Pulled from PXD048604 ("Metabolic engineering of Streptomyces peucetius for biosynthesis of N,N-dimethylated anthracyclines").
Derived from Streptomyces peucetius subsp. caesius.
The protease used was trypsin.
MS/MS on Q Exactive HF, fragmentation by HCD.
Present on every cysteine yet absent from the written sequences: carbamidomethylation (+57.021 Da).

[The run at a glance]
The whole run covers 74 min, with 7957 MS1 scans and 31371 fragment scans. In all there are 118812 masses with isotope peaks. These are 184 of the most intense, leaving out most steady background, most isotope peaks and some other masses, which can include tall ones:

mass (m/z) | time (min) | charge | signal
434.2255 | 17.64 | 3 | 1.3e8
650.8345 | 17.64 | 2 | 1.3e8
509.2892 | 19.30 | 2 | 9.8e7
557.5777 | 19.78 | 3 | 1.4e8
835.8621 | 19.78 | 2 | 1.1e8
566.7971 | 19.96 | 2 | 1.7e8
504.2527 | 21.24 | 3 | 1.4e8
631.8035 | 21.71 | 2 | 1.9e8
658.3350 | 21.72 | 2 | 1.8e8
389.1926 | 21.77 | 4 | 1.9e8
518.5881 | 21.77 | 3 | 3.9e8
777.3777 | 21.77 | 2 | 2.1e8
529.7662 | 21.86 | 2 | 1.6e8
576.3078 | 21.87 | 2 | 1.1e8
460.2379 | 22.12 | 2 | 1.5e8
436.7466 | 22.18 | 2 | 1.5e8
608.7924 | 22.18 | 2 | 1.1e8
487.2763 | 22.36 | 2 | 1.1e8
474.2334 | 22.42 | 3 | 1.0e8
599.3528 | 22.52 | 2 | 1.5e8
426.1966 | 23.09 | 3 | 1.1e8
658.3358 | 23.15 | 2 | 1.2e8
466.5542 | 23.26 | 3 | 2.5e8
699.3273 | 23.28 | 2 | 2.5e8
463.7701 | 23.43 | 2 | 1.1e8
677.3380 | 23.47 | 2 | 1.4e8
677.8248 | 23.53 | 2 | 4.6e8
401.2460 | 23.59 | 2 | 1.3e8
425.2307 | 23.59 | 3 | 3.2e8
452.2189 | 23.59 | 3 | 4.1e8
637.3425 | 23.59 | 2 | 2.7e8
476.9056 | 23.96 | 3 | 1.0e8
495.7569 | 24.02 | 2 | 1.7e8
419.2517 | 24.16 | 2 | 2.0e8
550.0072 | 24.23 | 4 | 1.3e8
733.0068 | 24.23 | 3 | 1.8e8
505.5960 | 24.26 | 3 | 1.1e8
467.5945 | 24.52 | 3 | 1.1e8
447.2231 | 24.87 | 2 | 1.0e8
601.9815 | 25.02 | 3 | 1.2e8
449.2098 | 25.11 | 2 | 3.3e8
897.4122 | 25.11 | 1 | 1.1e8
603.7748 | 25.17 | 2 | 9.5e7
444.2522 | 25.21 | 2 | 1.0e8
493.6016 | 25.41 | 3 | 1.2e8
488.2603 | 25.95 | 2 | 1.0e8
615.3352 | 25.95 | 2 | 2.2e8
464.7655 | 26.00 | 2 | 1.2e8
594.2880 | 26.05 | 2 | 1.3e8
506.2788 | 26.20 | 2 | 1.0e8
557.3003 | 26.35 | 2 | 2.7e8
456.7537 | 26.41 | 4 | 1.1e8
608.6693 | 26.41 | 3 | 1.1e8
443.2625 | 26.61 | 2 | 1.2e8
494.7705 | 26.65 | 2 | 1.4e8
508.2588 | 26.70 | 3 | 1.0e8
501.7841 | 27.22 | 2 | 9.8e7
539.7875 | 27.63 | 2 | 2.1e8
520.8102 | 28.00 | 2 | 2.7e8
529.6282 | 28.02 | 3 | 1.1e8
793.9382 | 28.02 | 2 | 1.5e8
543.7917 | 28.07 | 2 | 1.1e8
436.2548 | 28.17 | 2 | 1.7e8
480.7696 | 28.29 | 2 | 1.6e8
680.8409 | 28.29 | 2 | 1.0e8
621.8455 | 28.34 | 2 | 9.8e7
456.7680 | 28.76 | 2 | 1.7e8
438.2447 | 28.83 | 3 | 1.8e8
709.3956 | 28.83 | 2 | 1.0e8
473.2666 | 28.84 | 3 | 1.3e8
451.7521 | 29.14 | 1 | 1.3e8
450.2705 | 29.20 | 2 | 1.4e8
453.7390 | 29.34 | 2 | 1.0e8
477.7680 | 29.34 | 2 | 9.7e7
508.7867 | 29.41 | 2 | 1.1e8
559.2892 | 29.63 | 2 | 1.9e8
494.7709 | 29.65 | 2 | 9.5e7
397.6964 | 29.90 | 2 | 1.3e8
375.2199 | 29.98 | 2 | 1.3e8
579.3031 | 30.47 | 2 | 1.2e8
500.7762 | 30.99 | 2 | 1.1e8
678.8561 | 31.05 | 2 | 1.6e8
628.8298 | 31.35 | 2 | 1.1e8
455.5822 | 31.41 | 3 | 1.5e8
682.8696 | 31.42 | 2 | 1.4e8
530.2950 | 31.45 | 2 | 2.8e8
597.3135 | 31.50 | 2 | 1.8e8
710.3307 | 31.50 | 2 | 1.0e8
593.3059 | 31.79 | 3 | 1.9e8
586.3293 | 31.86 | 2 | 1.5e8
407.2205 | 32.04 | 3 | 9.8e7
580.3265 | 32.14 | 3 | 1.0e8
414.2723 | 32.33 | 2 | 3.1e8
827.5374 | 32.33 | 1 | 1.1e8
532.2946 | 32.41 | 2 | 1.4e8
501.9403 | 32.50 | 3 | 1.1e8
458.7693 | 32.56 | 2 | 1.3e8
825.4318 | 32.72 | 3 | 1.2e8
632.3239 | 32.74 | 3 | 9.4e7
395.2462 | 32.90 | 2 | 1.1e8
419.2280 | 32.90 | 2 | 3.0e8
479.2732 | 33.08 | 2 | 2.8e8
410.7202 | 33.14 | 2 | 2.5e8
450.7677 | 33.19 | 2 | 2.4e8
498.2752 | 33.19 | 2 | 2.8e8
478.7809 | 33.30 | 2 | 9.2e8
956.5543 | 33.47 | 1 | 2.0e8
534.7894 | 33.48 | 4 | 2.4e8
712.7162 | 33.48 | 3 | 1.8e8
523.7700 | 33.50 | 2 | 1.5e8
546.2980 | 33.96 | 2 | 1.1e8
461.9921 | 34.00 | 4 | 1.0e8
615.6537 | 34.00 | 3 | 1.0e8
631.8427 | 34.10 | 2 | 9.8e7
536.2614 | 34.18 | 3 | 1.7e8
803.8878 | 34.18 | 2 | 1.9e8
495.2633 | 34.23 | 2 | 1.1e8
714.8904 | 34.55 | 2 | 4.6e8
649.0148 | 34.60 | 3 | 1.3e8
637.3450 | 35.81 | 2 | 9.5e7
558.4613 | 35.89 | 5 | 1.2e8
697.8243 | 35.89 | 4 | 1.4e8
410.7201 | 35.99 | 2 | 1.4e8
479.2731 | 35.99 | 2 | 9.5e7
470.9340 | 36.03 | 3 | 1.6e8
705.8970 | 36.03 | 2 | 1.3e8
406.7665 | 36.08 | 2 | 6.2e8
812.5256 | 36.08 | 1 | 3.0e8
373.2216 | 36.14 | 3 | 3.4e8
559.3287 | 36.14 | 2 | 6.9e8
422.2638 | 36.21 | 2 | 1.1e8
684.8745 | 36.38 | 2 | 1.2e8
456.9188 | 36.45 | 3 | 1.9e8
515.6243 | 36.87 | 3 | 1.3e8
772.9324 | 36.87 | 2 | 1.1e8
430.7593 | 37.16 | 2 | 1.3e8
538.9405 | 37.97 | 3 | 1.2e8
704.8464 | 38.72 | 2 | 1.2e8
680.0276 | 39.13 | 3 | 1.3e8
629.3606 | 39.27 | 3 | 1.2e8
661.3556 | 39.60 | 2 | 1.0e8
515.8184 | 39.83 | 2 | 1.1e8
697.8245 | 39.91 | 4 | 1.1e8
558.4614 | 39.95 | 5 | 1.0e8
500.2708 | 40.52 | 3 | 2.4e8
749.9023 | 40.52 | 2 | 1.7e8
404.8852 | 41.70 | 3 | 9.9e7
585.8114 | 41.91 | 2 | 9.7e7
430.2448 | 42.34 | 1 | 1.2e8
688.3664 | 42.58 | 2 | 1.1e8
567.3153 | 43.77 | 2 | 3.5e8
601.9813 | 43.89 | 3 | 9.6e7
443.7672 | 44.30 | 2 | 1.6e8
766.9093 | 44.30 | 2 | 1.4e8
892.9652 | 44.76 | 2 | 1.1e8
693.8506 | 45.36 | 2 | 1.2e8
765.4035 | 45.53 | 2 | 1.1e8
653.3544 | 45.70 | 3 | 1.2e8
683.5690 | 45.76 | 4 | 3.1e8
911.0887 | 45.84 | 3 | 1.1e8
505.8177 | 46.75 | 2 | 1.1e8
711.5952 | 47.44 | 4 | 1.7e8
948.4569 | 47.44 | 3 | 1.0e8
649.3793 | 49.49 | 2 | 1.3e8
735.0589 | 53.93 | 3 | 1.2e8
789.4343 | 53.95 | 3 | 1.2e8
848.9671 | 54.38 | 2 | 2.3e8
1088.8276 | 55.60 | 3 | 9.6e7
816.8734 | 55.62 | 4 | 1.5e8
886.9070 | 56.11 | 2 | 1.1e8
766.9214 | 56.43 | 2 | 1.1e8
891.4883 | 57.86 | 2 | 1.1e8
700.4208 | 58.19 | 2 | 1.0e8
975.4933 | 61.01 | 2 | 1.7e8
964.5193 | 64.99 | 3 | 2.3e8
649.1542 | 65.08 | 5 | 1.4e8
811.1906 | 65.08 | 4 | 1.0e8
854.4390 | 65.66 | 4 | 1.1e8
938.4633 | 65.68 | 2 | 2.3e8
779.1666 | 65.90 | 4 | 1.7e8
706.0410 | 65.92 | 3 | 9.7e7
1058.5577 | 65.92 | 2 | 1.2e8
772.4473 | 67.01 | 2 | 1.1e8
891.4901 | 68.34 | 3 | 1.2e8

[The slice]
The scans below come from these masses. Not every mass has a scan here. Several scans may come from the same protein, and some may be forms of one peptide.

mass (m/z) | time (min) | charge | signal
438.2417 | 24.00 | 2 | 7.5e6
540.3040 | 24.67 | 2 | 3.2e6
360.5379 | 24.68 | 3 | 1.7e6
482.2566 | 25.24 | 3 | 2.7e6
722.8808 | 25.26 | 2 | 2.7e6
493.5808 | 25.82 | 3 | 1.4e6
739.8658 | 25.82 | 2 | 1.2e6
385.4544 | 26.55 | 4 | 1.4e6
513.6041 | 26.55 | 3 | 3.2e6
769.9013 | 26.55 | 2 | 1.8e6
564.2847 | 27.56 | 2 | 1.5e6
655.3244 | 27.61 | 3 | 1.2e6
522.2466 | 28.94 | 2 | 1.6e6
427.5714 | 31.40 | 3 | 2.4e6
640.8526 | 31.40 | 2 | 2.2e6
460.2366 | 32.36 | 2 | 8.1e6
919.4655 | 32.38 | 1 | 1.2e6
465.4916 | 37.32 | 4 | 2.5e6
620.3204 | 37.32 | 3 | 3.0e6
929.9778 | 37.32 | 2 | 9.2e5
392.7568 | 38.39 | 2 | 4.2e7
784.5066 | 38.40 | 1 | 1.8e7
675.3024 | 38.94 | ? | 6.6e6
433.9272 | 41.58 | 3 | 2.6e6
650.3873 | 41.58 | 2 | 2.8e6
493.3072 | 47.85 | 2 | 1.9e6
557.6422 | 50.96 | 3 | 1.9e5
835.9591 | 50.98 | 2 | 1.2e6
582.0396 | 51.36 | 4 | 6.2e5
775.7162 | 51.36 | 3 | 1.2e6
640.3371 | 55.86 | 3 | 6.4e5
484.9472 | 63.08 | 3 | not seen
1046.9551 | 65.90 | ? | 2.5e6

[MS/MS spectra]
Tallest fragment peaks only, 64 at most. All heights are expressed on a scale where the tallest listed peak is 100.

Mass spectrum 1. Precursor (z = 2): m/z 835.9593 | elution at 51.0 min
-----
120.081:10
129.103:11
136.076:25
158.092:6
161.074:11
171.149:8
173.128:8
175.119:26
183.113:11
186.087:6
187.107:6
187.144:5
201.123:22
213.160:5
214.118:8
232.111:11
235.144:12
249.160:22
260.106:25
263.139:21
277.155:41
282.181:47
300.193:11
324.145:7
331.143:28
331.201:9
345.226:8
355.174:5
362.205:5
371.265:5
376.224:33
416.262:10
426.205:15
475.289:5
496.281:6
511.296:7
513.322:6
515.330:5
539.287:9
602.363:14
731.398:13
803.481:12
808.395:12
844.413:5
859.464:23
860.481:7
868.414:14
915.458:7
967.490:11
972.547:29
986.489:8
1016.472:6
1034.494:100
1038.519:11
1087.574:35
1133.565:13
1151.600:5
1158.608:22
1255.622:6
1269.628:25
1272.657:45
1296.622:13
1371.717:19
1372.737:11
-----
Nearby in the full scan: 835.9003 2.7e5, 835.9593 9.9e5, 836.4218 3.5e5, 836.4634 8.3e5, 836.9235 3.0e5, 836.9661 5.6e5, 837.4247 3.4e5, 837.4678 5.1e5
Ions assigned:
175.119 → y1+ +R
345.226 → y3+ +GL
416.262 → y4+ +A
515.330 → y5+ +V
602.363 → y6+ +S
731.398 → y7+ +E
859.464 → y8+ +Q
972.547 → y9+ +L
1087.574 → y10+ +D
1158.608 → y11+ +A
1272.657 → y12+ +N
1371.717 → y13+ +V
201.123 → b2+ +IS
300.193 → b3+ +V
158.092 → y1-NH3+
1255.622 → y12-NH3+
183.113 → b2-H2O+
282.181 → b3-H2O+
496.281 → b5-NH3+
173.128 → a2+
Peptide call: ISVVNADLQESVAGLR (prob. 99%)
Source protein: ABC transporter ATP-binding protein/permease (OGH68_12480, A0ABY6I5E4)
Further peaks fit a co-eluting peptide: YLVYVPEGSMTGISR, charge 2, m/z 836.43; its peaks: b2+ 277.155, b3+ 376.224, b4+ 539.287, y8+ 808.395, y10+ 1034.494, y11+ 1133.565, y12+ 1296.622

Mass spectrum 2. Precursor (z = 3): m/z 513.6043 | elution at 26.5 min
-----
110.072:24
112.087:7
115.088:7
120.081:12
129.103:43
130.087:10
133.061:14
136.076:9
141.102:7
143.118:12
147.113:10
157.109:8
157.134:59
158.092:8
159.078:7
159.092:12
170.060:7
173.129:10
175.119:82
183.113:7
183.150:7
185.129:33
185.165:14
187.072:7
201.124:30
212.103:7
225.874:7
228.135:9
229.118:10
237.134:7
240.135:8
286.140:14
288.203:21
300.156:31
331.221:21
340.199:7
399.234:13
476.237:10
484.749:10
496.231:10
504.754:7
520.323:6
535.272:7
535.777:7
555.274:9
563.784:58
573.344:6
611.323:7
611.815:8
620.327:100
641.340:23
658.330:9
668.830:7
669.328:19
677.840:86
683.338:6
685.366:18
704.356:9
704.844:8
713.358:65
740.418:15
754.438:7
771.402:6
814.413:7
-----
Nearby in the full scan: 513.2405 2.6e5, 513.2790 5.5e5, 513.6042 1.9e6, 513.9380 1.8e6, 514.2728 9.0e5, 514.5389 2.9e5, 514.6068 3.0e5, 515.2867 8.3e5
Ions assigned:
175.119 → y1+ +R
331.221 → y2+ +R
573.344 → y4+ +LE
484.749 → y7++ +HEE
535.272 → y8++ +T
563.784 → y9++ +G
620.327 → y10++ +I
677.840 → y11++ +D
713.358 → y12++ +A
185.129 → b2+ +LA
300.156 → b3+ +D
157.109 → y1-H2O+
158.092 → y1-NH3+
685.366 → y5-NH3+
814.413 → y6-NH3+
476.237 → y7-NH3++
555.274 → y9-NH3++
611.323 → y10-H2O++
611.815 → y10-NH3++
668.830 → y11-H2O++
669.328 → y11-NH3++
704.356 → y12-H2O++
704.844 → y12-NH3++
157.134 → a2+
159.078 → internal GT
187.072 → internal AD
201.124 → internal DI-CO
229.118 → internal DI
286.140 → internal DIG
399.234 → internal LER
110.072 → imm(H)
112.087 → imm(R-NH3)
535.777 → y8++ isotope
Peptide call: LADIGTHEELERR (prob. 99%)
Source protein: ABC transporter ATP-binding protein/permease (OGH68_12480, A0ABY6I5E4)

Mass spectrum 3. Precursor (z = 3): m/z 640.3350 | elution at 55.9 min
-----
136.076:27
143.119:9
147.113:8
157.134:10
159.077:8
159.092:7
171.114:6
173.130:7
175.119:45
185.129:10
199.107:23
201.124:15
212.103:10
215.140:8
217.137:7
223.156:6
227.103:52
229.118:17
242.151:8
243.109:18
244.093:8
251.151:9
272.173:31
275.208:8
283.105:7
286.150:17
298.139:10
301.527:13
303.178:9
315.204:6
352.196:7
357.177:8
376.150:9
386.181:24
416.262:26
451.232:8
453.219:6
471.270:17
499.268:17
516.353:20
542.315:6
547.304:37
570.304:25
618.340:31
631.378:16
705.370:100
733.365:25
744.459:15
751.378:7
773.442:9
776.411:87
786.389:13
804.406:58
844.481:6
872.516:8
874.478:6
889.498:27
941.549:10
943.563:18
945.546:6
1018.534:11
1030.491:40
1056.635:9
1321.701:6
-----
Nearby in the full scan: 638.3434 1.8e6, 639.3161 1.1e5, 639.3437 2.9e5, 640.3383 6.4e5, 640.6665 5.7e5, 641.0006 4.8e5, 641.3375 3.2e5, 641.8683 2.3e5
Ions assigned:
175.119 → y1+ +R
303.178 → y2+ +Q
416.262 → y3+ +L
547.304 → y4+ +M
618.340 → y5+ +A
705.370 → y6+ +S
776.411 → y7+ +A
889.498 → y8+ +I
1018.534 → y9+ +E
386.181 → b3+ +FTH
499.268 → b4+ +L
570.304 → b5+ +A
733.365 → b6+ +Y
804.406 → b7+ +A
451.232 → b8++ +P
1030.491 → b9+ +E
286.150 → y2-NH3+
786.389 → b7-H2O+
471.270 → a4+
157.134 → internal LA-CO
159.077 → internal AS
185.129 → internal LA
199.107 → internal PE-CO
223.156 → internal HL-CO
227.103 → internal PE
242.151 → internal LQ
251.151 → internal HL
298.139 → internal APE
352.196 → internal THL
136.076 → imm(Y)
Peptide call: FTHLAYAPEIASAMLQR (prob. 99%)
Source protein: SPFH domain-containing protein (OGH68_23605, A0ABY6II18)

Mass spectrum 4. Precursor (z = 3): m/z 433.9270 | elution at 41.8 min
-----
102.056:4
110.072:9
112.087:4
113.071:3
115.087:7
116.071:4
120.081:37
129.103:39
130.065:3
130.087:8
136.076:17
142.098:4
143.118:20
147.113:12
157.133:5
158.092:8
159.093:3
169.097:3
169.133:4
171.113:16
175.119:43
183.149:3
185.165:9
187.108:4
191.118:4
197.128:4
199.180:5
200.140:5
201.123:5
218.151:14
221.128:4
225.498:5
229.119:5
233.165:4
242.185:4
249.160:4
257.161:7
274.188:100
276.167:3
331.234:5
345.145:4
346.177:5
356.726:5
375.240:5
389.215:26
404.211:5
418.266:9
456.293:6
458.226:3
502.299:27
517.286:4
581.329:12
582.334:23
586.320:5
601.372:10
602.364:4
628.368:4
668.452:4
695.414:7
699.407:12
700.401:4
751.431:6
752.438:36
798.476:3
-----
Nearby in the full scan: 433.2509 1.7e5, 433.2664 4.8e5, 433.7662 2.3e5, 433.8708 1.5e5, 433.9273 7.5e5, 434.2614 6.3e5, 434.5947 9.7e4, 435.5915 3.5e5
Ions assigned:
175.119 → y1+ +R
274.188 → y2+ +V
389.215 → y3+ +D
502.299 → y4+ +I
601.372 → y5+ +V
242.185 → b2+ +IK
628.368 → b6+
699.407 → b7+ +A
798.476 → b8+ +V
158.092 → y1-NH3+
257.161 → y2-NH3+
169.133 → b3-H2O++
112.087 → imm(R-NH3)
Peptide call: IKLDTGAVIDVR (prob. 99%)

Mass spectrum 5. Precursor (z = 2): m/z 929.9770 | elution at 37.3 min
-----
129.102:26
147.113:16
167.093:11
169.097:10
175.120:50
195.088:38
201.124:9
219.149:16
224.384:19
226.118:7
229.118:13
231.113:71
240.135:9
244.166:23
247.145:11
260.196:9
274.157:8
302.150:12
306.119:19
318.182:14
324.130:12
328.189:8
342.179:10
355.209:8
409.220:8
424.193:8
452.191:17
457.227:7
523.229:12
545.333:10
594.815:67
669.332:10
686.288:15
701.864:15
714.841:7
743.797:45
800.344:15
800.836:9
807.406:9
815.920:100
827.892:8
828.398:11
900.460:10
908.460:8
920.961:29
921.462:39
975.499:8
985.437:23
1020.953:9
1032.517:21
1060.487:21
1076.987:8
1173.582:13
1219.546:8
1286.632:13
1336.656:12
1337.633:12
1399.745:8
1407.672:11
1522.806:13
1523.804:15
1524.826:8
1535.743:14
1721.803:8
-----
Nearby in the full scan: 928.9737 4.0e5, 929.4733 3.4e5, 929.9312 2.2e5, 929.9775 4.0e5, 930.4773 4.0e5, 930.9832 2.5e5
Ions assigned:
175.120 → y1+ +R
409.220 → y3+ +SF
975.499 → y9+
1032.517 → y10+ +G
594.815 → y11++ +R
701.864 → y13++ +VD
815.920 → y15++ +VE
229.118 → b2+ +LD
328.189 → b3+ +V
457.227 → b4+ +E
1337.633 → b13+
669.332 → b13++
900.460 → y8-H2O+
1286.632 → y12-NH3+
807.406 → y15-NH3++
201.124 → a2+
920.961 → parent-H2O++
921.462 → parent-NH3++
Peptide call: LDVEVDRGGATHSISFR (prob. 99%)

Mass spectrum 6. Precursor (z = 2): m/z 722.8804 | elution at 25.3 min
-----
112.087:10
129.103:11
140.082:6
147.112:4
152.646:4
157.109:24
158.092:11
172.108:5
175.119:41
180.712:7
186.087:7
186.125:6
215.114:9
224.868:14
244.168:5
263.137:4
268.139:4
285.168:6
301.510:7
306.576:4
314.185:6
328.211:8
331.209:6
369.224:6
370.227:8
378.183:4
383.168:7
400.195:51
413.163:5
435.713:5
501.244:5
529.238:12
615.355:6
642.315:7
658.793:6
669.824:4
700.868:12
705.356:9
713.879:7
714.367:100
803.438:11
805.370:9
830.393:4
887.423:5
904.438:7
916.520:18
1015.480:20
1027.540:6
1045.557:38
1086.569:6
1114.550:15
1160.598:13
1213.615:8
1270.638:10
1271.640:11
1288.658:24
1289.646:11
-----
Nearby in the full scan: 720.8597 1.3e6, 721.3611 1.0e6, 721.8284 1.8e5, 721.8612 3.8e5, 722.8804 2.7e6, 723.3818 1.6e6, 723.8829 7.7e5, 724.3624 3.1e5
Ions assigned:
175.119 → y1+ +R
331.209 → y3+ +VG
615.355 → y6+ +GQV
803.438 → y8+ +ST
916.520 → y9+ +L
1045.557 → y10+ +E
1160.598 → y11+ +D
1288.658 → y12+ +Q
285.168 → b2+ +RQ
400.195 → b3+ +D
529.238 → b4+ +E
642.315 → b5+ +L
830.393 → b7+ +ST
887.423 → b8+ +G
1015.480 → b9+ +Q
1114.550 → b10+ +V
1213.615 → b11+ +V
1270.638 → b12+ +G
157.109 → y1-H2O+
158.092 → y1-NH3+
215.114 → y2-NH3+
314.185 → y3-NH3+
1027.540 → y10-H2O+
1271.640 → y12-NH3+
268.139 → b2-NH3+
383.168 → b3-NH3+
501.244 → a4+
713.879 → parent-H2O++
714.367 → parent-NH3++
186.087 → internal GQ
112.087 → imm(R-NH3)
Peptide call: RQDELSTGQVVGR (prob. 99%)
Source protein: ABC transporter ATP-binding protein/permease (OGH68_12480, A0ABY6I5E4)

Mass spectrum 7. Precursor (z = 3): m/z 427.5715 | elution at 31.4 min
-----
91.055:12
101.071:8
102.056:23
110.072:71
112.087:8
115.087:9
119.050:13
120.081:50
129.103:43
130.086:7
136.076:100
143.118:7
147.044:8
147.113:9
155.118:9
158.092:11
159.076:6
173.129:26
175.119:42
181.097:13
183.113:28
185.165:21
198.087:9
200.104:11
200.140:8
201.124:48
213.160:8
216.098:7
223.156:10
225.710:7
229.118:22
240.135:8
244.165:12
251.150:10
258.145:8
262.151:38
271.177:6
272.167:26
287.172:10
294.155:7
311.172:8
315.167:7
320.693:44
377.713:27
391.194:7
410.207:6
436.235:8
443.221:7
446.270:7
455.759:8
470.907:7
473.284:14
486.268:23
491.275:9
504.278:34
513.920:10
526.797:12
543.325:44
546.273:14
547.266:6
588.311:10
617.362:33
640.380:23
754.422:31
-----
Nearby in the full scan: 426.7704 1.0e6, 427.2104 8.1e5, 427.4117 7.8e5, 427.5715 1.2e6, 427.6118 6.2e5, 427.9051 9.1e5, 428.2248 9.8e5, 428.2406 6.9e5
Ions assigned:
175.119 → y1+ +R
262.151 → y2+ +S
391.194 → y3+ +E
504.278 → y4+ +I
617.362 → y5+ +I
754.422 → y6+ +H
377.713 → y6++
455.759 → y8++ +GV
491.275 → y9++ +A
526.797 → y10++ +A
229.118 → b2+ +VE
158.092 → y1-NH3+
486.268 → y4-H2O+
410.207 → b5-H2O+
201.124 → a2+
200.104 → internal AAG
294.155 → internal GVH
102.056 → imm(E)
110.072 → imm(H)
112.087 → imm(R-NH3)
Peptide call: VEAAGVHIIESR (prob. 99%)
Source protein: SPFH domain-containing protein (OGH68_23605, A0ABY6II18)

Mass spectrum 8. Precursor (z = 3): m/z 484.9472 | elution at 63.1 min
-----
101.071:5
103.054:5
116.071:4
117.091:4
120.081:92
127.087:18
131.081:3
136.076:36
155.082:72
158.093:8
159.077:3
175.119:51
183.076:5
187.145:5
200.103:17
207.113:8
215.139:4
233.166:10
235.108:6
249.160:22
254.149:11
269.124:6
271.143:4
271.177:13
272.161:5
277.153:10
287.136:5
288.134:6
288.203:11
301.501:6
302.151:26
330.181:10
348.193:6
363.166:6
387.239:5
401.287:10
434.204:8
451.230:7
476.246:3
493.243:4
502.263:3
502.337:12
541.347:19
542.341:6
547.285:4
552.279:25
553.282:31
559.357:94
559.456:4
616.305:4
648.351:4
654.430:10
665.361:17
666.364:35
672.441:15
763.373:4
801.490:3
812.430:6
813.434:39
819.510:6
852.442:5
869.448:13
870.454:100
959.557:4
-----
Ions assigned:
175.119 → y1+ +R
288.203 → y2+ +L
401.287 → y3+ +I
502.337 → y4+ +T
559.357 → y5+ +G
672.441 → y6+ +I
819.510 → y7+ +F
277.153 → b2+ +LY
348.193 → b3+ +A
476.246 → b4+ +Q
547.285 → b5+ +A
158.093 → y1-NH3+
271.177 → y2-NH3+
541.347 → y5-H2O+
654.430 → y6-H2O+
330.181 → b3-H2O+
616.305 → b6-H2O+
763.373 → b7-H2O+
249.160 → a2+
131.081 → internal AS-CO
159.077 → internal AS
187.145 → internal TI-CO
200.103 → internal AQ
207.113 → internal YA-CO
215.139 → internal TI
235.108 → internal YA
254.149 → internal IGT-H2O
269.124 → internal QAS-H2O
271.143 → internal AQA
272.161 → internal IGT
287.136 → internal QAS
363.166 → internal YAQ
434.204 → internal YAQA
101.071 → imm(Q)
120.081 → imm(F)
136.076 → imm(Y)
Peptide call: LYAQASFIGTILR (prob. 99%)

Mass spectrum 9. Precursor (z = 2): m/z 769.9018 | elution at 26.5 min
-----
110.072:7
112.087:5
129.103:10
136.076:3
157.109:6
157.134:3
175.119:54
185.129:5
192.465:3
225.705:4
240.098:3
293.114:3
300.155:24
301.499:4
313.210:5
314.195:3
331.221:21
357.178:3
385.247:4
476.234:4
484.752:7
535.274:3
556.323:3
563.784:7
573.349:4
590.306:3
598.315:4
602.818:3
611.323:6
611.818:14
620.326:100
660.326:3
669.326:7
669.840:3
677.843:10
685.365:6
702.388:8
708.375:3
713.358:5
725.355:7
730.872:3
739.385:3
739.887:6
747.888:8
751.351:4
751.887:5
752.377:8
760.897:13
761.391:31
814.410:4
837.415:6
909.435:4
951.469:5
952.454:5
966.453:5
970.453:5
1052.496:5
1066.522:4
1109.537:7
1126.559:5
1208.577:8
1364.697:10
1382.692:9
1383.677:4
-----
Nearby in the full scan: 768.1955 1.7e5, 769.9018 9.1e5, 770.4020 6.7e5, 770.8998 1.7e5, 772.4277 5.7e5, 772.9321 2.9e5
Same neutral mass as scan 2, in a different charge state and at about the same time. The peaks in common include that scan's y2+, y4+, y7++, y8++, y9++, y10++, y11++ and y12++.
Ions assigned:
175.119 → y1+ +R
331.221 → y2+ +R
573.349 → y4+ +LE
702.388 → y5+ +E
484.752 → y7++ +HE
535.274 → y8++ +T
1126.559 → y9+ +G
563.784 → y9++
620.326 → y10++ +I
677.843 → y11++ +D
713.358 → y12++ +A
185.129 → b2+ +LA
300.155 → b3+ +D
708.375 → b7+
837.415 → b8+ +E
966.453 → b9+ +E
1208.577 → b11+ +LE
1364.697 → b12+ +R
157.109 → y1-H2O+
313.210 → y2-H2O+
314.195 → y2-NH3+
556.323 → y4-NH3+
685.365 → y5-NH3+
814.410 → y6-NH3+
951.469 → y7-NH3+
476.234 → y7-NH3++
1109.537 → y9-NH3+
611.323 → y10-H2O++
611.818 → y10-NH3++
669.326 → y11-NH3++
157.134 → a2+
760.897 → parent-H2O++
761.391 → parent-NH3++
357.178 → internal ADIG
110.072 → imm(H)
112.087 → imm(R-NH3)
Peptide call: LADIGTHEELERR (prob. 99%)
Source protein: ABC transporter ATP-binding protein/permease (OGH68_12480, A0ABY6I5E4)

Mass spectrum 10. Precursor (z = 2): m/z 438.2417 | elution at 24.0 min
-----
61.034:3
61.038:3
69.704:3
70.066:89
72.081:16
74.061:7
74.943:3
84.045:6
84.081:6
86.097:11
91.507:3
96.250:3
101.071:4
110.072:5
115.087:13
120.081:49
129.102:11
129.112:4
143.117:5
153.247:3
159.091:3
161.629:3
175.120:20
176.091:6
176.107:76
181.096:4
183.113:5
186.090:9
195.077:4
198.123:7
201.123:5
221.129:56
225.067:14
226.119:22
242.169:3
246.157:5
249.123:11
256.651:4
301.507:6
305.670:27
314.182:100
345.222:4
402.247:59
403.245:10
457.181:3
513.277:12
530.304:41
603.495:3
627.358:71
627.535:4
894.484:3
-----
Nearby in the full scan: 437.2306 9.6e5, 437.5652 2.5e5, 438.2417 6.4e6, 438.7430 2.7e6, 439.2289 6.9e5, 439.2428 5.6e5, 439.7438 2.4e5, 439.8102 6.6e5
Ions assigned:
175.120 → y1+ +R
246.157 → y2+ +A
345.222 → y3+ +V
402.247 → y4+ +G
530.304 → y5+ +Q
627.358 → y6+ +P
314.182 → y6++
249.123 → b2+ +FT
513.277 → y5-NH3+
305.670 → y6-NH3++
221.129 → a2+
198.123 → internal PQ-CO
226.119 → internal PQ
70.066 → imm(P)
72.081 → imm(V)
74.061 → imm(T)
84.045 → imm(Q-NH3)
101.071 → imm(Q)
120.081 → imm(F)
129.112 → imm(R)
Peptide call: FTPQGVAR (prob. 99%)

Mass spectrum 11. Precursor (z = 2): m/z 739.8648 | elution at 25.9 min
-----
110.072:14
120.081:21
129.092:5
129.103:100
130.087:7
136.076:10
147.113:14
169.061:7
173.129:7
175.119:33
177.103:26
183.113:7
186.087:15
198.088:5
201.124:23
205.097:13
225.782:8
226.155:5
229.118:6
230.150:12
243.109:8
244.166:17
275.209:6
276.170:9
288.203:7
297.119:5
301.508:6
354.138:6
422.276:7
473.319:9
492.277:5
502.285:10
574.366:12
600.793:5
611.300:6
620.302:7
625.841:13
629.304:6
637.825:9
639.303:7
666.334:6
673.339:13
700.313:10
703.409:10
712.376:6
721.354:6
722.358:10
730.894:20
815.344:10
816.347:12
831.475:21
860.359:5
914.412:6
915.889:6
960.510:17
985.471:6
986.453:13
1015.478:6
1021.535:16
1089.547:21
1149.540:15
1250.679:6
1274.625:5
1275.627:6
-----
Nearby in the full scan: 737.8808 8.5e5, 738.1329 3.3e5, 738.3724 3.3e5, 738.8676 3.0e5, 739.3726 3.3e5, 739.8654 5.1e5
Ions assigned:
175.119 → y1+ +R
288.203 → y2+ +L
473.319 → y4+ +GK
574.366 → y5+ +T
703.409 → y6+ +E
831.475 → y7+ +Q
960.510 → y8+ +E
1089.547 → y9+ +E
1274.625 → y11+ +GQ
637.825 → y11++
205.097 → b2+ +GF
600.793 → y10-NH3++
629.304 → y11-NH3++
177.103 → a2+
120.081 → imm(F)
1275.627 → y11+ isotope
Peptide call: GFGQEEQETGKLR (prob. 99%)
Source protein: ABC transporter ATP-binding protein/permease (OGH68_12480, A0ABY6I5E4)

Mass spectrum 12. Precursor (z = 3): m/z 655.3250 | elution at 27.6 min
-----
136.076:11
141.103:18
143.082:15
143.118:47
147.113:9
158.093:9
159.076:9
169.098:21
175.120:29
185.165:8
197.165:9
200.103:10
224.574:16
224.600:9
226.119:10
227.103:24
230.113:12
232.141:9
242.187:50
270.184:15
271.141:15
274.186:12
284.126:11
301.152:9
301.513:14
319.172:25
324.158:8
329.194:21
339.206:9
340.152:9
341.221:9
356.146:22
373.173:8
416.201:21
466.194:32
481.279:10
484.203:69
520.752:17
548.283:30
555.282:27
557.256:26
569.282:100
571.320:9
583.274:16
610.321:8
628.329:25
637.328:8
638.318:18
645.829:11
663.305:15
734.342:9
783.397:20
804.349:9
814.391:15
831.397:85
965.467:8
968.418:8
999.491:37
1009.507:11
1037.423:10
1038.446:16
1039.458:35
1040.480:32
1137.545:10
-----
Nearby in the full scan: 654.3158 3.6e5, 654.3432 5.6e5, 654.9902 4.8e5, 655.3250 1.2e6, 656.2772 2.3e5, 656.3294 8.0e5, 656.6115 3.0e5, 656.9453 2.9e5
Ions assigned:
175.120 → y1+ +R
232.141 → y2+ +G
548.283 → y5+ +STQ
663.305 → y6+ +D
734.342 → y7+ +A
831.397 → y8+ +P
416.201 → y8++
999.491 → y10+ +PA
143.082 → b2+ +AA
271.141 → b3+ +Q
481.279 → b5+ +PL
158.093 → y1-NH3+
284.126 → internal PAD
339.206 → internal QPL
356.146 → internal PEE
484.203 → internal PEEQ
Peptide call: AAQPLPEEQPAPADSTQGR selected as M+1 (prob. 98%)

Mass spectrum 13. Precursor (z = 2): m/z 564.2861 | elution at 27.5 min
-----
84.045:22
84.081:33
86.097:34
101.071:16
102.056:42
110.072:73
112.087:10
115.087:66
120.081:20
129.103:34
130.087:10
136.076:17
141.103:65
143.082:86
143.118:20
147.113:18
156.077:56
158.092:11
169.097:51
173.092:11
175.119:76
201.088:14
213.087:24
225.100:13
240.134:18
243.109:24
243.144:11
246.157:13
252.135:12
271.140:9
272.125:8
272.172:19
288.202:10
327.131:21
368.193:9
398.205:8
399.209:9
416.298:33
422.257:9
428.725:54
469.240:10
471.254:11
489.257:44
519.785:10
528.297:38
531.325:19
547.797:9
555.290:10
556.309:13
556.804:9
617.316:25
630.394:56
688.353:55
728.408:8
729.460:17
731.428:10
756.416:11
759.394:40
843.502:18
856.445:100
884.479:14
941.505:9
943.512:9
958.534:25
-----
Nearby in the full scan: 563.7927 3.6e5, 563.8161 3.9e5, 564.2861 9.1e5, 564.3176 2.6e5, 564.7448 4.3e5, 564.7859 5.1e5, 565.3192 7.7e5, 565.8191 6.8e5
Ions assigned:
175.119 → y1+ +R
246.157 → y2+ +A
489.257 → y4+ +GW
617.316 → y5+ +Q
688.353 → y6+ +A
759.394 → y7+ +A
856.445 → y8+ +P
428.725 → y8++
143.082 → b2+ +AA
272.125 → b3+ +E
158.092 → y1-NH3+
115.087 → a2+
240.134 → internal PAA
271.140 → internal AAQ
368.193 → internal PAAQ
84.045 → imm(E-H2O)
101.071 → imm(Q)
102.056 → imm(E)
112.087 → imm(R-NH3)
Peptide call: AAEPAAQGWAR (prob. 99%)
Source protein: ABC transporter ATP-binding protein/permease (OGH68_12480, A0ABY6I5E4)
Further peaks fit a co-eluting peptide: APDNVVDKIR, charge 2, m/z 563.82; its peaks: b2+ 169.097, y2+ 288.202, y3+ 416.298, y4+ 531.325, y5+ 630.394, y6+ 729.460, y7+ 843.502, y8+ 958.534

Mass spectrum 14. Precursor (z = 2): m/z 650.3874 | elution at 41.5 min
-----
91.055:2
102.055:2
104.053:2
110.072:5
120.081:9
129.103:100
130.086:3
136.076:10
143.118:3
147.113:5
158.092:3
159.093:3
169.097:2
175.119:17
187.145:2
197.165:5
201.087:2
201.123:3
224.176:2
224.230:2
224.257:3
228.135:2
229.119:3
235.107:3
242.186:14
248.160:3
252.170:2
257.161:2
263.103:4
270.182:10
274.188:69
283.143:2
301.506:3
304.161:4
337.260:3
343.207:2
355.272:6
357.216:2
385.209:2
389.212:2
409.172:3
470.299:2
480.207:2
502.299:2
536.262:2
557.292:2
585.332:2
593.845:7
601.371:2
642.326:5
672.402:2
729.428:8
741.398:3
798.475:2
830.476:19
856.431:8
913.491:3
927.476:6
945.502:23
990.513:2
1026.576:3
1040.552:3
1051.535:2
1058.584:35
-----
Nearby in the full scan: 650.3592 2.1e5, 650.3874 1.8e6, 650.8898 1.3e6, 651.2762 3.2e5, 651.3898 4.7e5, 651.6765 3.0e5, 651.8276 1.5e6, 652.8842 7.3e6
Same neutral mass as scan 4, in a different charge state and at about the same time. Shared peaks include that scan's b2+, b8+, y1+, y2+, y3+, y4+ and y5+.
Ions assigned:
175.119 → y1+ +R
274.188 → y2+ +V
389.212 → y3+ +D
502.299 → y4+ +I
601.371 → y5+ +V
672.402 → y6+ +A
729.428 → y7+ +G
830.476 → y8+ +T
945.502 → y9+ +D
1058.584 → y10+ +L
593.845 → y11++ +K
242.186 → b2+ +IK
355.272 → b3+ +L
470.299 → b4+ +D
798.475 → b8+
1026.576 → b10+ +ID
158.092 → y1-NH3+
257.161 → y2-NH3+
585.332 → y11-NH3++
224.176 → b2-H2O+
337.260 → b3-H2O+
201.123 → internal LD-CO
228.135 → internal GAV
229.119 → internal LD
357.216 → internal KLD
Peptide call: IKLDTGAVIDVR (prob. 99%)

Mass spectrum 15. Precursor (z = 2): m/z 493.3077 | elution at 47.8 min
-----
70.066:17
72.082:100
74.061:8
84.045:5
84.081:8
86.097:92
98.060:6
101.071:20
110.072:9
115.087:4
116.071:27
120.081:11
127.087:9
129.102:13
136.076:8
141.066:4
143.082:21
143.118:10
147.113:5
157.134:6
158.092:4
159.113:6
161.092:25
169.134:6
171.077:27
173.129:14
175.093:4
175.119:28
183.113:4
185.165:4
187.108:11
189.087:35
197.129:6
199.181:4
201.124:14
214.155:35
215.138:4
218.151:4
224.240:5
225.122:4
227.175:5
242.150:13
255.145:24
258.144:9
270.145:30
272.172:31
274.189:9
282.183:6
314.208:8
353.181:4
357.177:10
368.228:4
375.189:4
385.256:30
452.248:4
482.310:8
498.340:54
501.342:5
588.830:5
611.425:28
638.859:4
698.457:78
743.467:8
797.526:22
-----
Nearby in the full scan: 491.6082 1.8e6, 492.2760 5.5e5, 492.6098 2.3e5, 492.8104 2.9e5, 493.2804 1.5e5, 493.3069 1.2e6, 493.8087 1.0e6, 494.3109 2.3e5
Ions assigned:
175.119 → y1+ +R
272.172 → y2+ +P
385.256 → y3+ +L
498.340 → y4+ +L
611.425 → y5+ +L
698.457 → y6+ +S
797.526 → y7+ +V
189.087 → b2+ +ST
375.189 → b4+ +VS
158.092 → y1-NH3+
255.145 → y2-NH3+
368.228 → y3-NH3+
171.077 → b2-H2O+
270.145 → b3-H2O+
357.177 → b4-H2O+
161.092 → a2+
159.113 → internal VS-CO
173.129 → internal TV-CO
183.113 → internal TV-H2O
187.108 → internal VS
199.181 → internal LL-CO
201.124 → internal TV
227.175 → internal LL
314.208 → internal SLL
70.066 → imm(P)
72.082 → imm(V)
74.061 → imm(T)
86.097 → imm(L/I)
Peptide call: STVSLLLPR (prob. 99%)
Source protein: ABC transporter ATP-binding protein/permease (OGH68_12480, A0ABY6I5E4)

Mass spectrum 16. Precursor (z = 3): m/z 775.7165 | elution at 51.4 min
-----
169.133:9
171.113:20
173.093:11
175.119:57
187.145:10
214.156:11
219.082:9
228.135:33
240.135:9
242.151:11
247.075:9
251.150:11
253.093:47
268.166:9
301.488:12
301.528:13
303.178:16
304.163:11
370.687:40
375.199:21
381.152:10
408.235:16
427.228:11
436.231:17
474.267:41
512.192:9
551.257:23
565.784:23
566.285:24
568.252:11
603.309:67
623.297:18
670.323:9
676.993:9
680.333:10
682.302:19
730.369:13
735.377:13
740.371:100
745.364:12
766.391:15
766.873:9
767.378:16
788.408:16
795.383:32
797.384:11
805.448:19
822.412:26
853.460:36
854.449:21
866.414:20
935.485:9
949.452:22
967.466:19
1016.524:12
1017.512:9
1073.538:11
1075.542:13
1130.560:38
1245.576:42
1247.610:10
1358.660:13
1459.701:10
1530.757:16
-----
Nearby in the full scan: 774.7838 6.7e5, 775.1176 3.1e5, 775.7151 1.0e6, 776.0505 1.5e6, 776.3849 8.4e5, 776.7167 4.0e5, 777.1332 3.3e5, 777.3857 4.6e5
Ions assigned:
175.119 → y1+ +R
304.163 → y2+ +E
375.199 → y3+ +A
474.267 → y4+ +V
603.309 → y5+ +E
740.371 → y6+ +H
370.687 → y6++
853.460 → y7+ +L
427.228 → y7++
1016.524 → y8+ +Y
1073.538 → y9+ +G
1130.560 → y10+ +G
565.784 → y10++
1245.576 → y11+ +D
623.297 → y11++
1358.660 → y12+ +L
1459.701 → y13+ +T
730.369 → y13++
1530.757 → y14+ +A
822.412 → y15++ +I
171.113 → b2+ +AV
228.135 → b3+ +G
436.231 → b5+ +AH
551.257 → b6+ +D
682.302 → b7+ +M
795.383 → b8+ +I
866.414 → b9+ +A
967.466 → b10+ +T
949.452 → b10-H2O+
408.235 → a5+
173.093 → internal AT
219.082 → internal DM-CO
247.075 → internal DM
251.150 → internal LH
253.093 → internal HD
381.152 → internal GAHD
566.285 → y10++ isotope
Peptide call: AVGAHDMIATLDGGYLHEVAER (prob. 99%)
Source protein: ABC transporter ATP-binding protein/permease (OGH68_12480, A0ABY6I5E4)

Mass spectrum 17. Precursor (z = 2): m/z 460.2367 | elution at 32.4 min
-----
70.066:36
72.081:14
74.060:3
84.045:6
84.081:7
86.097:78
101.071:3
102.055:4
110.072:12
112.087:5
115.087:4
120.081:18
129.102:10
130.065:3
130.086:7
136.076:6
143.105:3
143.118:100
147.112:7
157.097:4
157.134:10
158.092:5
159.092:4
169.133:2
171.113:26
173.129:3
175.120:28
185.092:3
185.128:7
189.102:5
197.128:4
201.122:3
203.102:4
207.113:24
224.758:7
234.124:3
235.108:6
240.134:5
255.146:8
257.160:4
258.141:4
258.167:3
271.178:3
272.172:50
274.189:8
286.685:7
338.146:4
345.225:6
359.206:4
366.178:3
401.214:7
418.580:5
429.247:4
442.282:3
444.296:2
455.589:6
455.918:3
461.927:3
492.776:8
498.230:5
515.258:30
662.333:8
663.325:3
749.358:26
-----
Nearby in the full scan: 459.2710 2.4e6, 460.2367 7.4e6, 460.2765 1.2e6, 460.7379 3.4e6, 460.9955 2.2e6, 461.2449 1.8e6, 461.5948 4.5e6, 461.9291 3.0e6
Ions assigned:
175.120 → y1+ +R
272.172 → y2+ +P
401.214 → y3+ +E
515.258 → y4+ +N
662.333 → y5+ +F
749.358 → y6+ +S
171.113 → b2+ +GL
258.141 → b3+ +S
158.092 → y1-NH3+
255.146 → y2-NH3+
498.230 → y4-NH3+
366.178 → y6-H2O++
240.134 → b3-H2O+
143.118 → a2+
173.129 → internal LS-CO
201.122 → internal LS
207.113 → internal SF-CO
235.108 → internal SF
70.066 → imm(P)
84.045 → imm(E-H2O)
86.097 → imm(L/I)
102.055 → imm(E)
112.087 → imm(R-NH3)
120.081 → imm(F)
Peptide call: GLSFNEPR (prob. 99%)

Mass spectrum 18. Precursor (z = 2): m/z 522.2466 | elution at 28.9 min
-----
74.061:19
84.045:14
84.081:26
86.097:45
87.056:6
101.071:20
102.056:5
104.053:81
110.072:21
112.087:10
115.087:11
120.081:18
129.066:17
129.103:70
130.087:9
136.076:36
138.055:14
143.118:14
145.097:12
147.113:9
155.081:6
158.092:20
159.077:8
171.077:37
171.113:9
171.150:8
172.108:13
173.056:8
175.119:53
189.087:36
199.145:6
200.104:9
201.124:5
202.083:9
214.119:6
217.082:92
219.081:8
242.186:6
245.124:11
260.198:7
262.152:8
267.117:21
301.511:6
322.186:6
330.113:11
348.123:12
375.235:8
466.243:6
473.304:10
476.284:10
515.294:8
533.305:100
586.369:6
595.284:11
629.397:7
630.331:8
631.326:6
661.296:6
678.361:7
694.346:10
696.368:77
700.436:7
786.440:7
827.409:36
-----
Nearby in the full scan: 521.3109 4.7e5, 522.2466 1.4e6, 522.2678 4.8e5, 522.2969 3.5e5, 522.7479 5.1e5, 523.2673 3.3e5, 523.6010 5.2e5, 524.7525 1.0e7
Ions assigned:
175.119 → y1+ +R
262.152 → y2+ +S
375.235 → y3+ +I
476.284 → y4+ +T
533.305 → y5+ +G
696.368 → y6+ +Y
827.409 → y7+ +M
217.082 → b2+ +TD
348.123 → b3+ +M
158.092 → y1-NH3+
245.124 → y2-NH3+
515.294 → y5-H2O+
678.361 → y6-H2O+
330.113 → b3-H2O+
74.061 → a1+
189.087 → a2+
159.077 → internal GT
201.124 → internal IS
86.097 → imm(L/I)
104.053 → imm(M)
112.087 → imm(R-NH3)
136.076 → imm(Y)
Peptide call: TDMYGTISR (prob. 99%)
Source protein: ABC transporter ATP-binding protein/permease (OGH68_12480, A0ABY6I5E4)

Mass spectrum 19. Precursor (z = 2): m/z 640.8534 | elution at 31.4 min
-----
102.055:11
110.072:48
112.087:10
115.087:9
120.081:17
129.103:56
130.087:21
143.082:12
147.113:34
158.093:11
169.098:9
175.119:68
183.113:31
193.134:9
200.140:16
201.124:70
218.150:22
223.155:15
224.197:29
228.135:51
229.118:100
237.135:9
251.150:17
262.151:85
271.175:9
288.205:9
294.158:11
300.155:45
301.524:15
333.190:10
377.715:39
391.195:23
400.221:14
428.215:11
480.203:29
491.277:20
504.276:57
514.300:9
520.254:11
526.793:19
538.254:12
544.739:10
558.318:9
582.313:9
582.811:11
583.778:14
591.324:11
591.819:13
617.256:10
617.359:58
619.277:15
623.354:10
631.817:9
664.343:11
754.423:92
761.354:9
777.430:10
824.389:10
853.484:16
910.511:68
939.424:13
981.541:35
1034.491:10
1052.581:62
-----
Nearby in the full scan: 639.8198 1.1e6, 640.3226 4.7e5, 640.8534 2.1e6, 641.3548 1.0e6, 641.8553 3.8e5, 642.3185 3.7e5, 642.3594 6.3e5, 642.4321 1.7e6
The same neutral mass as scan 7, at another charge and at about the same time. The peaks in common include that scan's y2+, y3+, y4+, y5+, y6+, y6++, y9++ and y10++.
Ions assigned:
175.119 → y1+ +R
262.151 → y2+ +S
391.195 → y3+ +E
504.276 → y4+ +I
617.359 → y5+ +I
754.423 → y6+ +H
377.715 → y6++
853.484 → y7+ +V
910.511 → y8+ +G
981.541 → y9+ +A
491.277 → y9++
1052.581 → y10+ +A
526.793 → y10++
591.324 → y11++ +E
229.118 → b2+ +VE
300.155 → b3+ +A
428.215 → b5+ +AG
664.343 → b7+ +VH
777.430 → b8+ +I
158.093 → y1-NH3+
582.313 → y11-H2O++
582.811 → y11-NH3++
201.124 → a2+
400.221 → a5+
115.087 → internal AA-CO
143.082 → internal AA
223.155 → internal HI-CO
228.135 → internal AGV
237.135 → internal VH
251.150 → internal HI
294.158 → internal GVH
102.055 → imm(E)
110.072 → imm(H)
112.087 → imm(R-NH3)
Peptide call: VEAAGVHIIESR (prob. 99%)
Source protein: SPFH domain-containing protein (OGH68_23605, A0ABY6II18)

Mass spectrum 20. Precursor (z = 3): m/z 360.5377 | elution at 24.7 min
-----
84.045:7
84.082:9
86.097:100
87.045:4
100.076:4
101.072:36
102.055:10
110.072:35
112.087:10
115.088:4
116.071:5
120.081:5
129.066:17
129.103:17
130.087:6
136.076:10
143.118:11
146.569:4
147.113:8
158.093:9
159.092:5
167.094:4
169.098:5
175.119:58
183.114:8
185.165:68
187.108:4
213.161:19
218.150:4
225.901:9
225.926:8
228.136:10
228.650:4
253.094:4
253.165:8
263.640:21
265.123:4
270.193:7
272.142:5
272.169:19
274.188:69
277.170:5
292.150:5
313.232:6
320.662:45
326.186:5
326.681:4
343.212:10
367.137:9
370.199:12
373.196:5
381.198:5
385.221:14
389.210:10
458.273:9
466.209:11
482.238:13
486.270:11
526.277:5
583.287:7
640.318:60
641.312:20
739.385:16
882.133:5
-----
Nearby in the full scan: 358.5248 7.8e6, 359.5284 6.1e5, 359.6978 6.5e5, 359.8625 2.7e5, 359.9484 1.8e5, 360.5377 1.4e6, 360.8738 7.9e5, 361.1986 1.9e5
Ions assigned:
175.119 → y1+ +R
274.188 → y2+ +V
389.210 → y3+ +D
526.277 → y4+ +H
263.640 → y4++
583.287 → y5+ +G
292.150 → y5++
640.318 → y6+ +G
320.662 → y6++
739.385 → y7+ +V
370.199 → y7++
129.066 → b2+ +GA
228.136 → b3+ +V
158.093 → y1-NH3+
101.072 → a2+
185.165 → internal VL-CO
213.161 → internal VL
253.094 → internal HD
367.137 → internal GGHD
86.097 → imm(L/I)
110.072 → imm(H)
112.087 → imm(R-NH3)
Peptide call: GAVLVGGHDVR (prob. 99%)
Source protein: ABC transporter ATP-binding protein/permease (OGH68_12480, A0ABY6I5E4)

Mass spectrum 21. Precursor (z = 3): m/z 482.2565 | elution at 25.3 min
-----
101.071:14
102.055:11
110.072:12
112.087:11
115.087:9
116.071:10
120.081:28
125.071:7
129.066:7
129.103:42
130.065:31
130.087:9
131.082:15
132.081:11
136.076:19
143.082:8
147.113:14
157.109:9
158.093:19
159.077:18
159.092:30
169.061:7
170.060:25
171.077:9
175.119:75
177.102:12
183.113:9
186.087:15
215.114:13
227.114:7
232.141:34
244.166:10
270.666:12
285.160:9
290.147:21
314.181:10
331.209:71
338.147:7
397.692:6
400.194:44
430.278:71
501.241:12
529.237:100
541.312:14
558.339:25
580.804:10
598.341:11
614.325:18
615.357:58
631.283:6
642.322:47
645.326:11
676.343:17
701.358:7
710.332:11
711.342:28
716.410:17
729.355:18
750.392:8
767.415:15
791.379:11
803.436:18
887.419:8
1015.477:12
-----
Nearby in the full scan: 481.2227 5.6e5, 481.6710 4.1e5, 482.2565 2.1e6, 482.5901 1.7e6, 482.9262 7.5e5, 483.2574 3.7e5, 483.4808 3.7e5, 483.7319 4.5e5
Same neutral mass as scan 6, at another charge and at about the same time. The peaks in common include that scan's b4+, b5+, b8+, b9+, y1+, y3+, y6+ and y8+.
Ions assigned:
175.119 → y1+ +R
232.141 → y2+ +G
331.209 → y3+ +V
430.278 → y4+ +V
558.339 → y5+ +Q
615.357 → y6+ +G
716.410 → y7+ +T
803.436 → y8+ +S
580.804 → y11++ +DEL
400.194 → b3+ +RQD
529.237 → b4+ +E
642.322 → b5+ +L
729.355 → b6+ +S
887.419 → b8+ +TG
1015.477 → b9+ +Q
157.109 → y1-H2O+
158.093 → y1-NH3+
215.114 → y2-NH3+
314.181 → y3-NH3+
541.312 → y5-NH3+
711.342 → b6-H2O+
501.241 → a4+
614.325 → a5+
701.358 → a6+
131.082 → internal TG-CO
159.077 → internal TG
186.087 → internal GQ
101.071 → imm(Q)
102.055 → imm(E)
112.087 → imm(R-NH3)
Peptide call: RQDELSTGQVVGR (prob. 99%)
Source protein: ABC transporter ATP-binding protein/permease (OGH68_12480, A0ABY6I5E4)

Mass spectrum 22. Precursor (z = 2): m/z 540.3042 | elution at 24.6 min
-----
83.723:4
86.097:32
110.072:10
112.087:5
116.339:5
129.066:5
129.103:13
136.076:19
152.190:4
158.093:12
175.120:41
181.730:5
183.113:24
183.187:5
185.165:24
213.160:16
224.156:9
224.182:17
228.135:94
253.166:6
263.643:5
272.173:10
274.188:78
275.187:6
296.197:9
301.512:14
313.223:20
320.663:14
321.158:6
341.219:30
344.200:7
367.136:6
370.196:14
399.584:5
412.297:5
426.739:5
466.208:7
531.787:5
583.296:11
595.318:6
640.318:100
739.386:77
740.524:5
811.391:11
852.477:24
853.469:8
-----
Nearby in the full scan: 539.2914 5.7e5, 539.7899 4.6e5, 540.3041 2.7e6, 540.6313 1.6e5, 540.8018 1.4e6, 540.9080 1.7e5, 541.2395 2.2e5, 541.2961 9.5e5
The same neutral mass as scan 20, in a different charge state and at about the same time. Recurring here: that scan's b3+, y1+, y2+, y5+, y6+, y6++, y7+ and y7++.
Ions assigned:
175.120 → y1+ +R
274.188 → y2+ +V
583.296 → y5+ +GHD
640.318 → y6+ +G
320.663 → y6++
739.386 → y7+ +V
370.196 → y7++
852.477 → y8+ +L
426.739 → y8++
129.066 → b2+ +GA
228.135 → b3+ +V
341.219 → b4+ +L
158.093 → y1-NH3+
313.223 → a4+
531.787 → parent-NH3++
185.165 → internal VL-CO
213.160 → internal VL
367.136 → internal GGHD
86.097 → imm(L/I)
110.072 → imm(H)
112.087 → imm(R-NH3)
Peptide call: GAVLVGGHDVR (prob. 99%)
Source protein: ABC transporter ATP-binding protein/permease (OGH68_12480, A0ABY6I5E4)

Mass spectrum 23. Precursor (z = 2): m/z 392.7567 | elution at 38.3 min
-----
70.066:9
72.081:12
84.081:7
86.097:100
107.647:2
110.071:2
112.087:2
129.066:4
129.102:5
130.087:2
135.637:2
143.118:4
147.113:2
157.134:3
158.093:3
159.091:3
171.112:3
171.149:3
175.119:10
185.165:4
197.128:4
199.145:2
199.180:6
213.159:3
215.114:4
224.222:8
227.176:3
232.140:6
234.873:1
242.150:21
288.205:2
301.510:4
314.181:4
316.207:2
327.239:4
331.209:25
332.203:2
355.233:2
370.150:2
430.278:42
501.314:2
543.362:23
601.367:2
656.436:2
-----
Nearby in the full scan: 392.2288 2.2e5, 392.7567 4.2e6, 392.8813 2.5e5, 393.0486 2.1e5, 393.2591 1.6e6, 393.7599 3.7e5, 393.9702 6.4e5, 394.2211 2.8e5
Ions assigned:
175.119 → y1+ +R
232.140 → y2+ +G
331.209 → y3+ +V
430.278 → y4+ +V
501.314 → y5+ +A
171.112 → b2+ +LG
355.233 → b4+ +LA
158.093 → y1-NH3+
215.114 → y2-NH3+
314.181 → y3-NH3+
143.118 → a2+
327.239 → a4+
171.149 → internal VV-CO
199.145 → internal VV
242.150 → internal GLA
72.081 → imm(V)
86.097 → imm(L/I)
112.087 → imm(R-NH3)
Peptide call: LGLAVVGR (prob. 85%) / QLIALAR (prob. 10%)
Source protein: histidine kinase (OGH68_12040, A0ABY6I571)

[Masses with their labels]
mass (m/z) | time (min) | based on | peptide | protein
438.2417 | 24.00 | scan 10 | FTPQGVAR | -
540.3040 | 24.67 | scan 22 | GAVLVGGHDVR | ABC transporter ATP-binding protein/permease (A0ABY6I5E4)
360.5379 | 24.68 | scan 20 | GAVLVGGHDVR | ABC transporter ATP-binding protein/permease (A0ABY6I5E4)
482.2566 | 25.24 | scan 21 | RQDELSTGQVVGR | ABC transporter ATP-binding protein/permease (A0ABY6I5E4)
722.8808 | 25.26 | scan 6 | RQDELSTGQVVGR | ABC transporter ATP-binding protein/permease (A0ABY6I5E4)
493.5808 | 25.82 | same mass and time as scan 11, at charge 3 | GFGQEEQETGKLR | ABC transporter ATP-binding protein/permease (A0ABY6I5E4)
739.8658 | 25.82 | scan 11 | GFGQEEQETGKLR | ABC transporter ATP-binding protein/permease (A0ABY6I5E4)
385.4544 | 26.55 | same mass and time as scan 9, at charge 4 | LADIGTHEELERR | ABC transporter ATP-binding protein/permease (A0ABY6I5E4)
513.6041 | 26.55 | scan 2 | LADIGTHEELERR | ABC transporter ATP-binding protein/permease (A0ABY6I5E4)
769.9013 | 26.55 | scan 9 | LADIGTHEELERR | ABC transporter ATP-binding protein/permease (A0ABY6I5E4)
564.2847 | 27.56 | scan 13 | AAEPAAQGWAR | ABC transporter ATP-binding protein/permease (A0ABY6I5E4)
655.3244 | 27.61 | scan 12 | AAQPLPEEQPAPADSTQGR selected as M+1 | -
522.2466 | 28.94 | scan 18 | TDMYGTISR | ABC transporter ATP-binding protein/permease (A0ABY6I5E4)
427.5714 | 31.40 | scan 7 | VEAAGVHIIESR | SPFH domain-containing protein (A0ABY6II18)
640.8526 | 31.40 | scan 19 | VEAAGVHIIESR | SPFH domain-containing protein (A0ABY6II18)
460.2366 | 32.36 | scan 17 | GLSFNEPR | -
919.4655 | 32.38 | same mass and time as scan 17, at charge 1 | GLSFNEPR | -
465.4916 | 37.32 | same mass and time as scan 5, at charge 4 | LDVEVDRGGATHSISFR | -
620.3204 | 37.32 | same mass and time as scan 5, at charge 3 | LDVEVDRGGATHSISFR | -
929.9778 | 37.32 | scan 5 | LDVEVDRGGATHSISFR | -
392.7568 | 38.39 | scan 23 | LGLAVVGR | histidine kinase (A0ABY6I571)
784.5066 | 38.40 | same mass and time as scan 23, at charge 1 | LGLAVVGR | histidine kinase (A0ABY6I571)
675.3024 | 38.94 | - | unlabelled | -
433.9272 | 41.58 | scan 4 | IKLDTGAVIDVR | -
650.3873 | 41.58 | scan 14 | IKLDTGAVIDVR | -
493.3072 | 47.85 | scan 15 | STVSLLLPR | ABC transporter ATP-binding protein/permease (A0ABY6I5E4)
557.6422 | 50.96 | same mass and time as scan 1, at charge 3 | ISVVNADLQESVAGLR | ABC transporter ATP-binding protein/permease (A0ABY6I5E4)
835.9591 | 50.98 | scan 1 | ISVVNADLQESVAGLR | ABC transporter ATP-binding protein/permease (A0ABY6I5E4)
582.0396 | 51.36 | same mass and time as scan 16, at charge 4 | AVGAHDMIATLDGGYLHEVAER | ABC transporter ATP-binding protein/permease (A0ABY6I5E4)
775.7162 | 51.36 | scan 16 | AVGAHDMIATLDGGYLHEVAER | ABC transporter ATP-binding protein/permease (A0ABY6I5E4)
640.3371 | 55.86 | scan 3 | FTHLAYAPEIASAMLQR | SPFH domain-containing protein (A0ABY6II18)
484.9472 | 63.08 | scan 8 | LYAQASFIGTILR | -
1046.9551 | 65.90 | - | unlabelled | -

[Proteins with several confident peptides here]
- Scans 1, 2, 6, 9, 11, 13, 15, 16, 18, 20, 21 and 22: 9 peptides of ABC transporter ATP-binding protein/permease (OGH68_12480, A0ABY6I5E4). These scans cover residues 2-12, 99-107, 112-124, 215-227, 379-387, 394-404, 551-563, 858-873 and 1114-1135 of its 1253 residues.
- Scans 3, 7 and 19: 2 peptides of SPFH domain-containing protein (OGH68_23605, A0ABY6II18). These scans cover residues 223-251 of its 320 residues.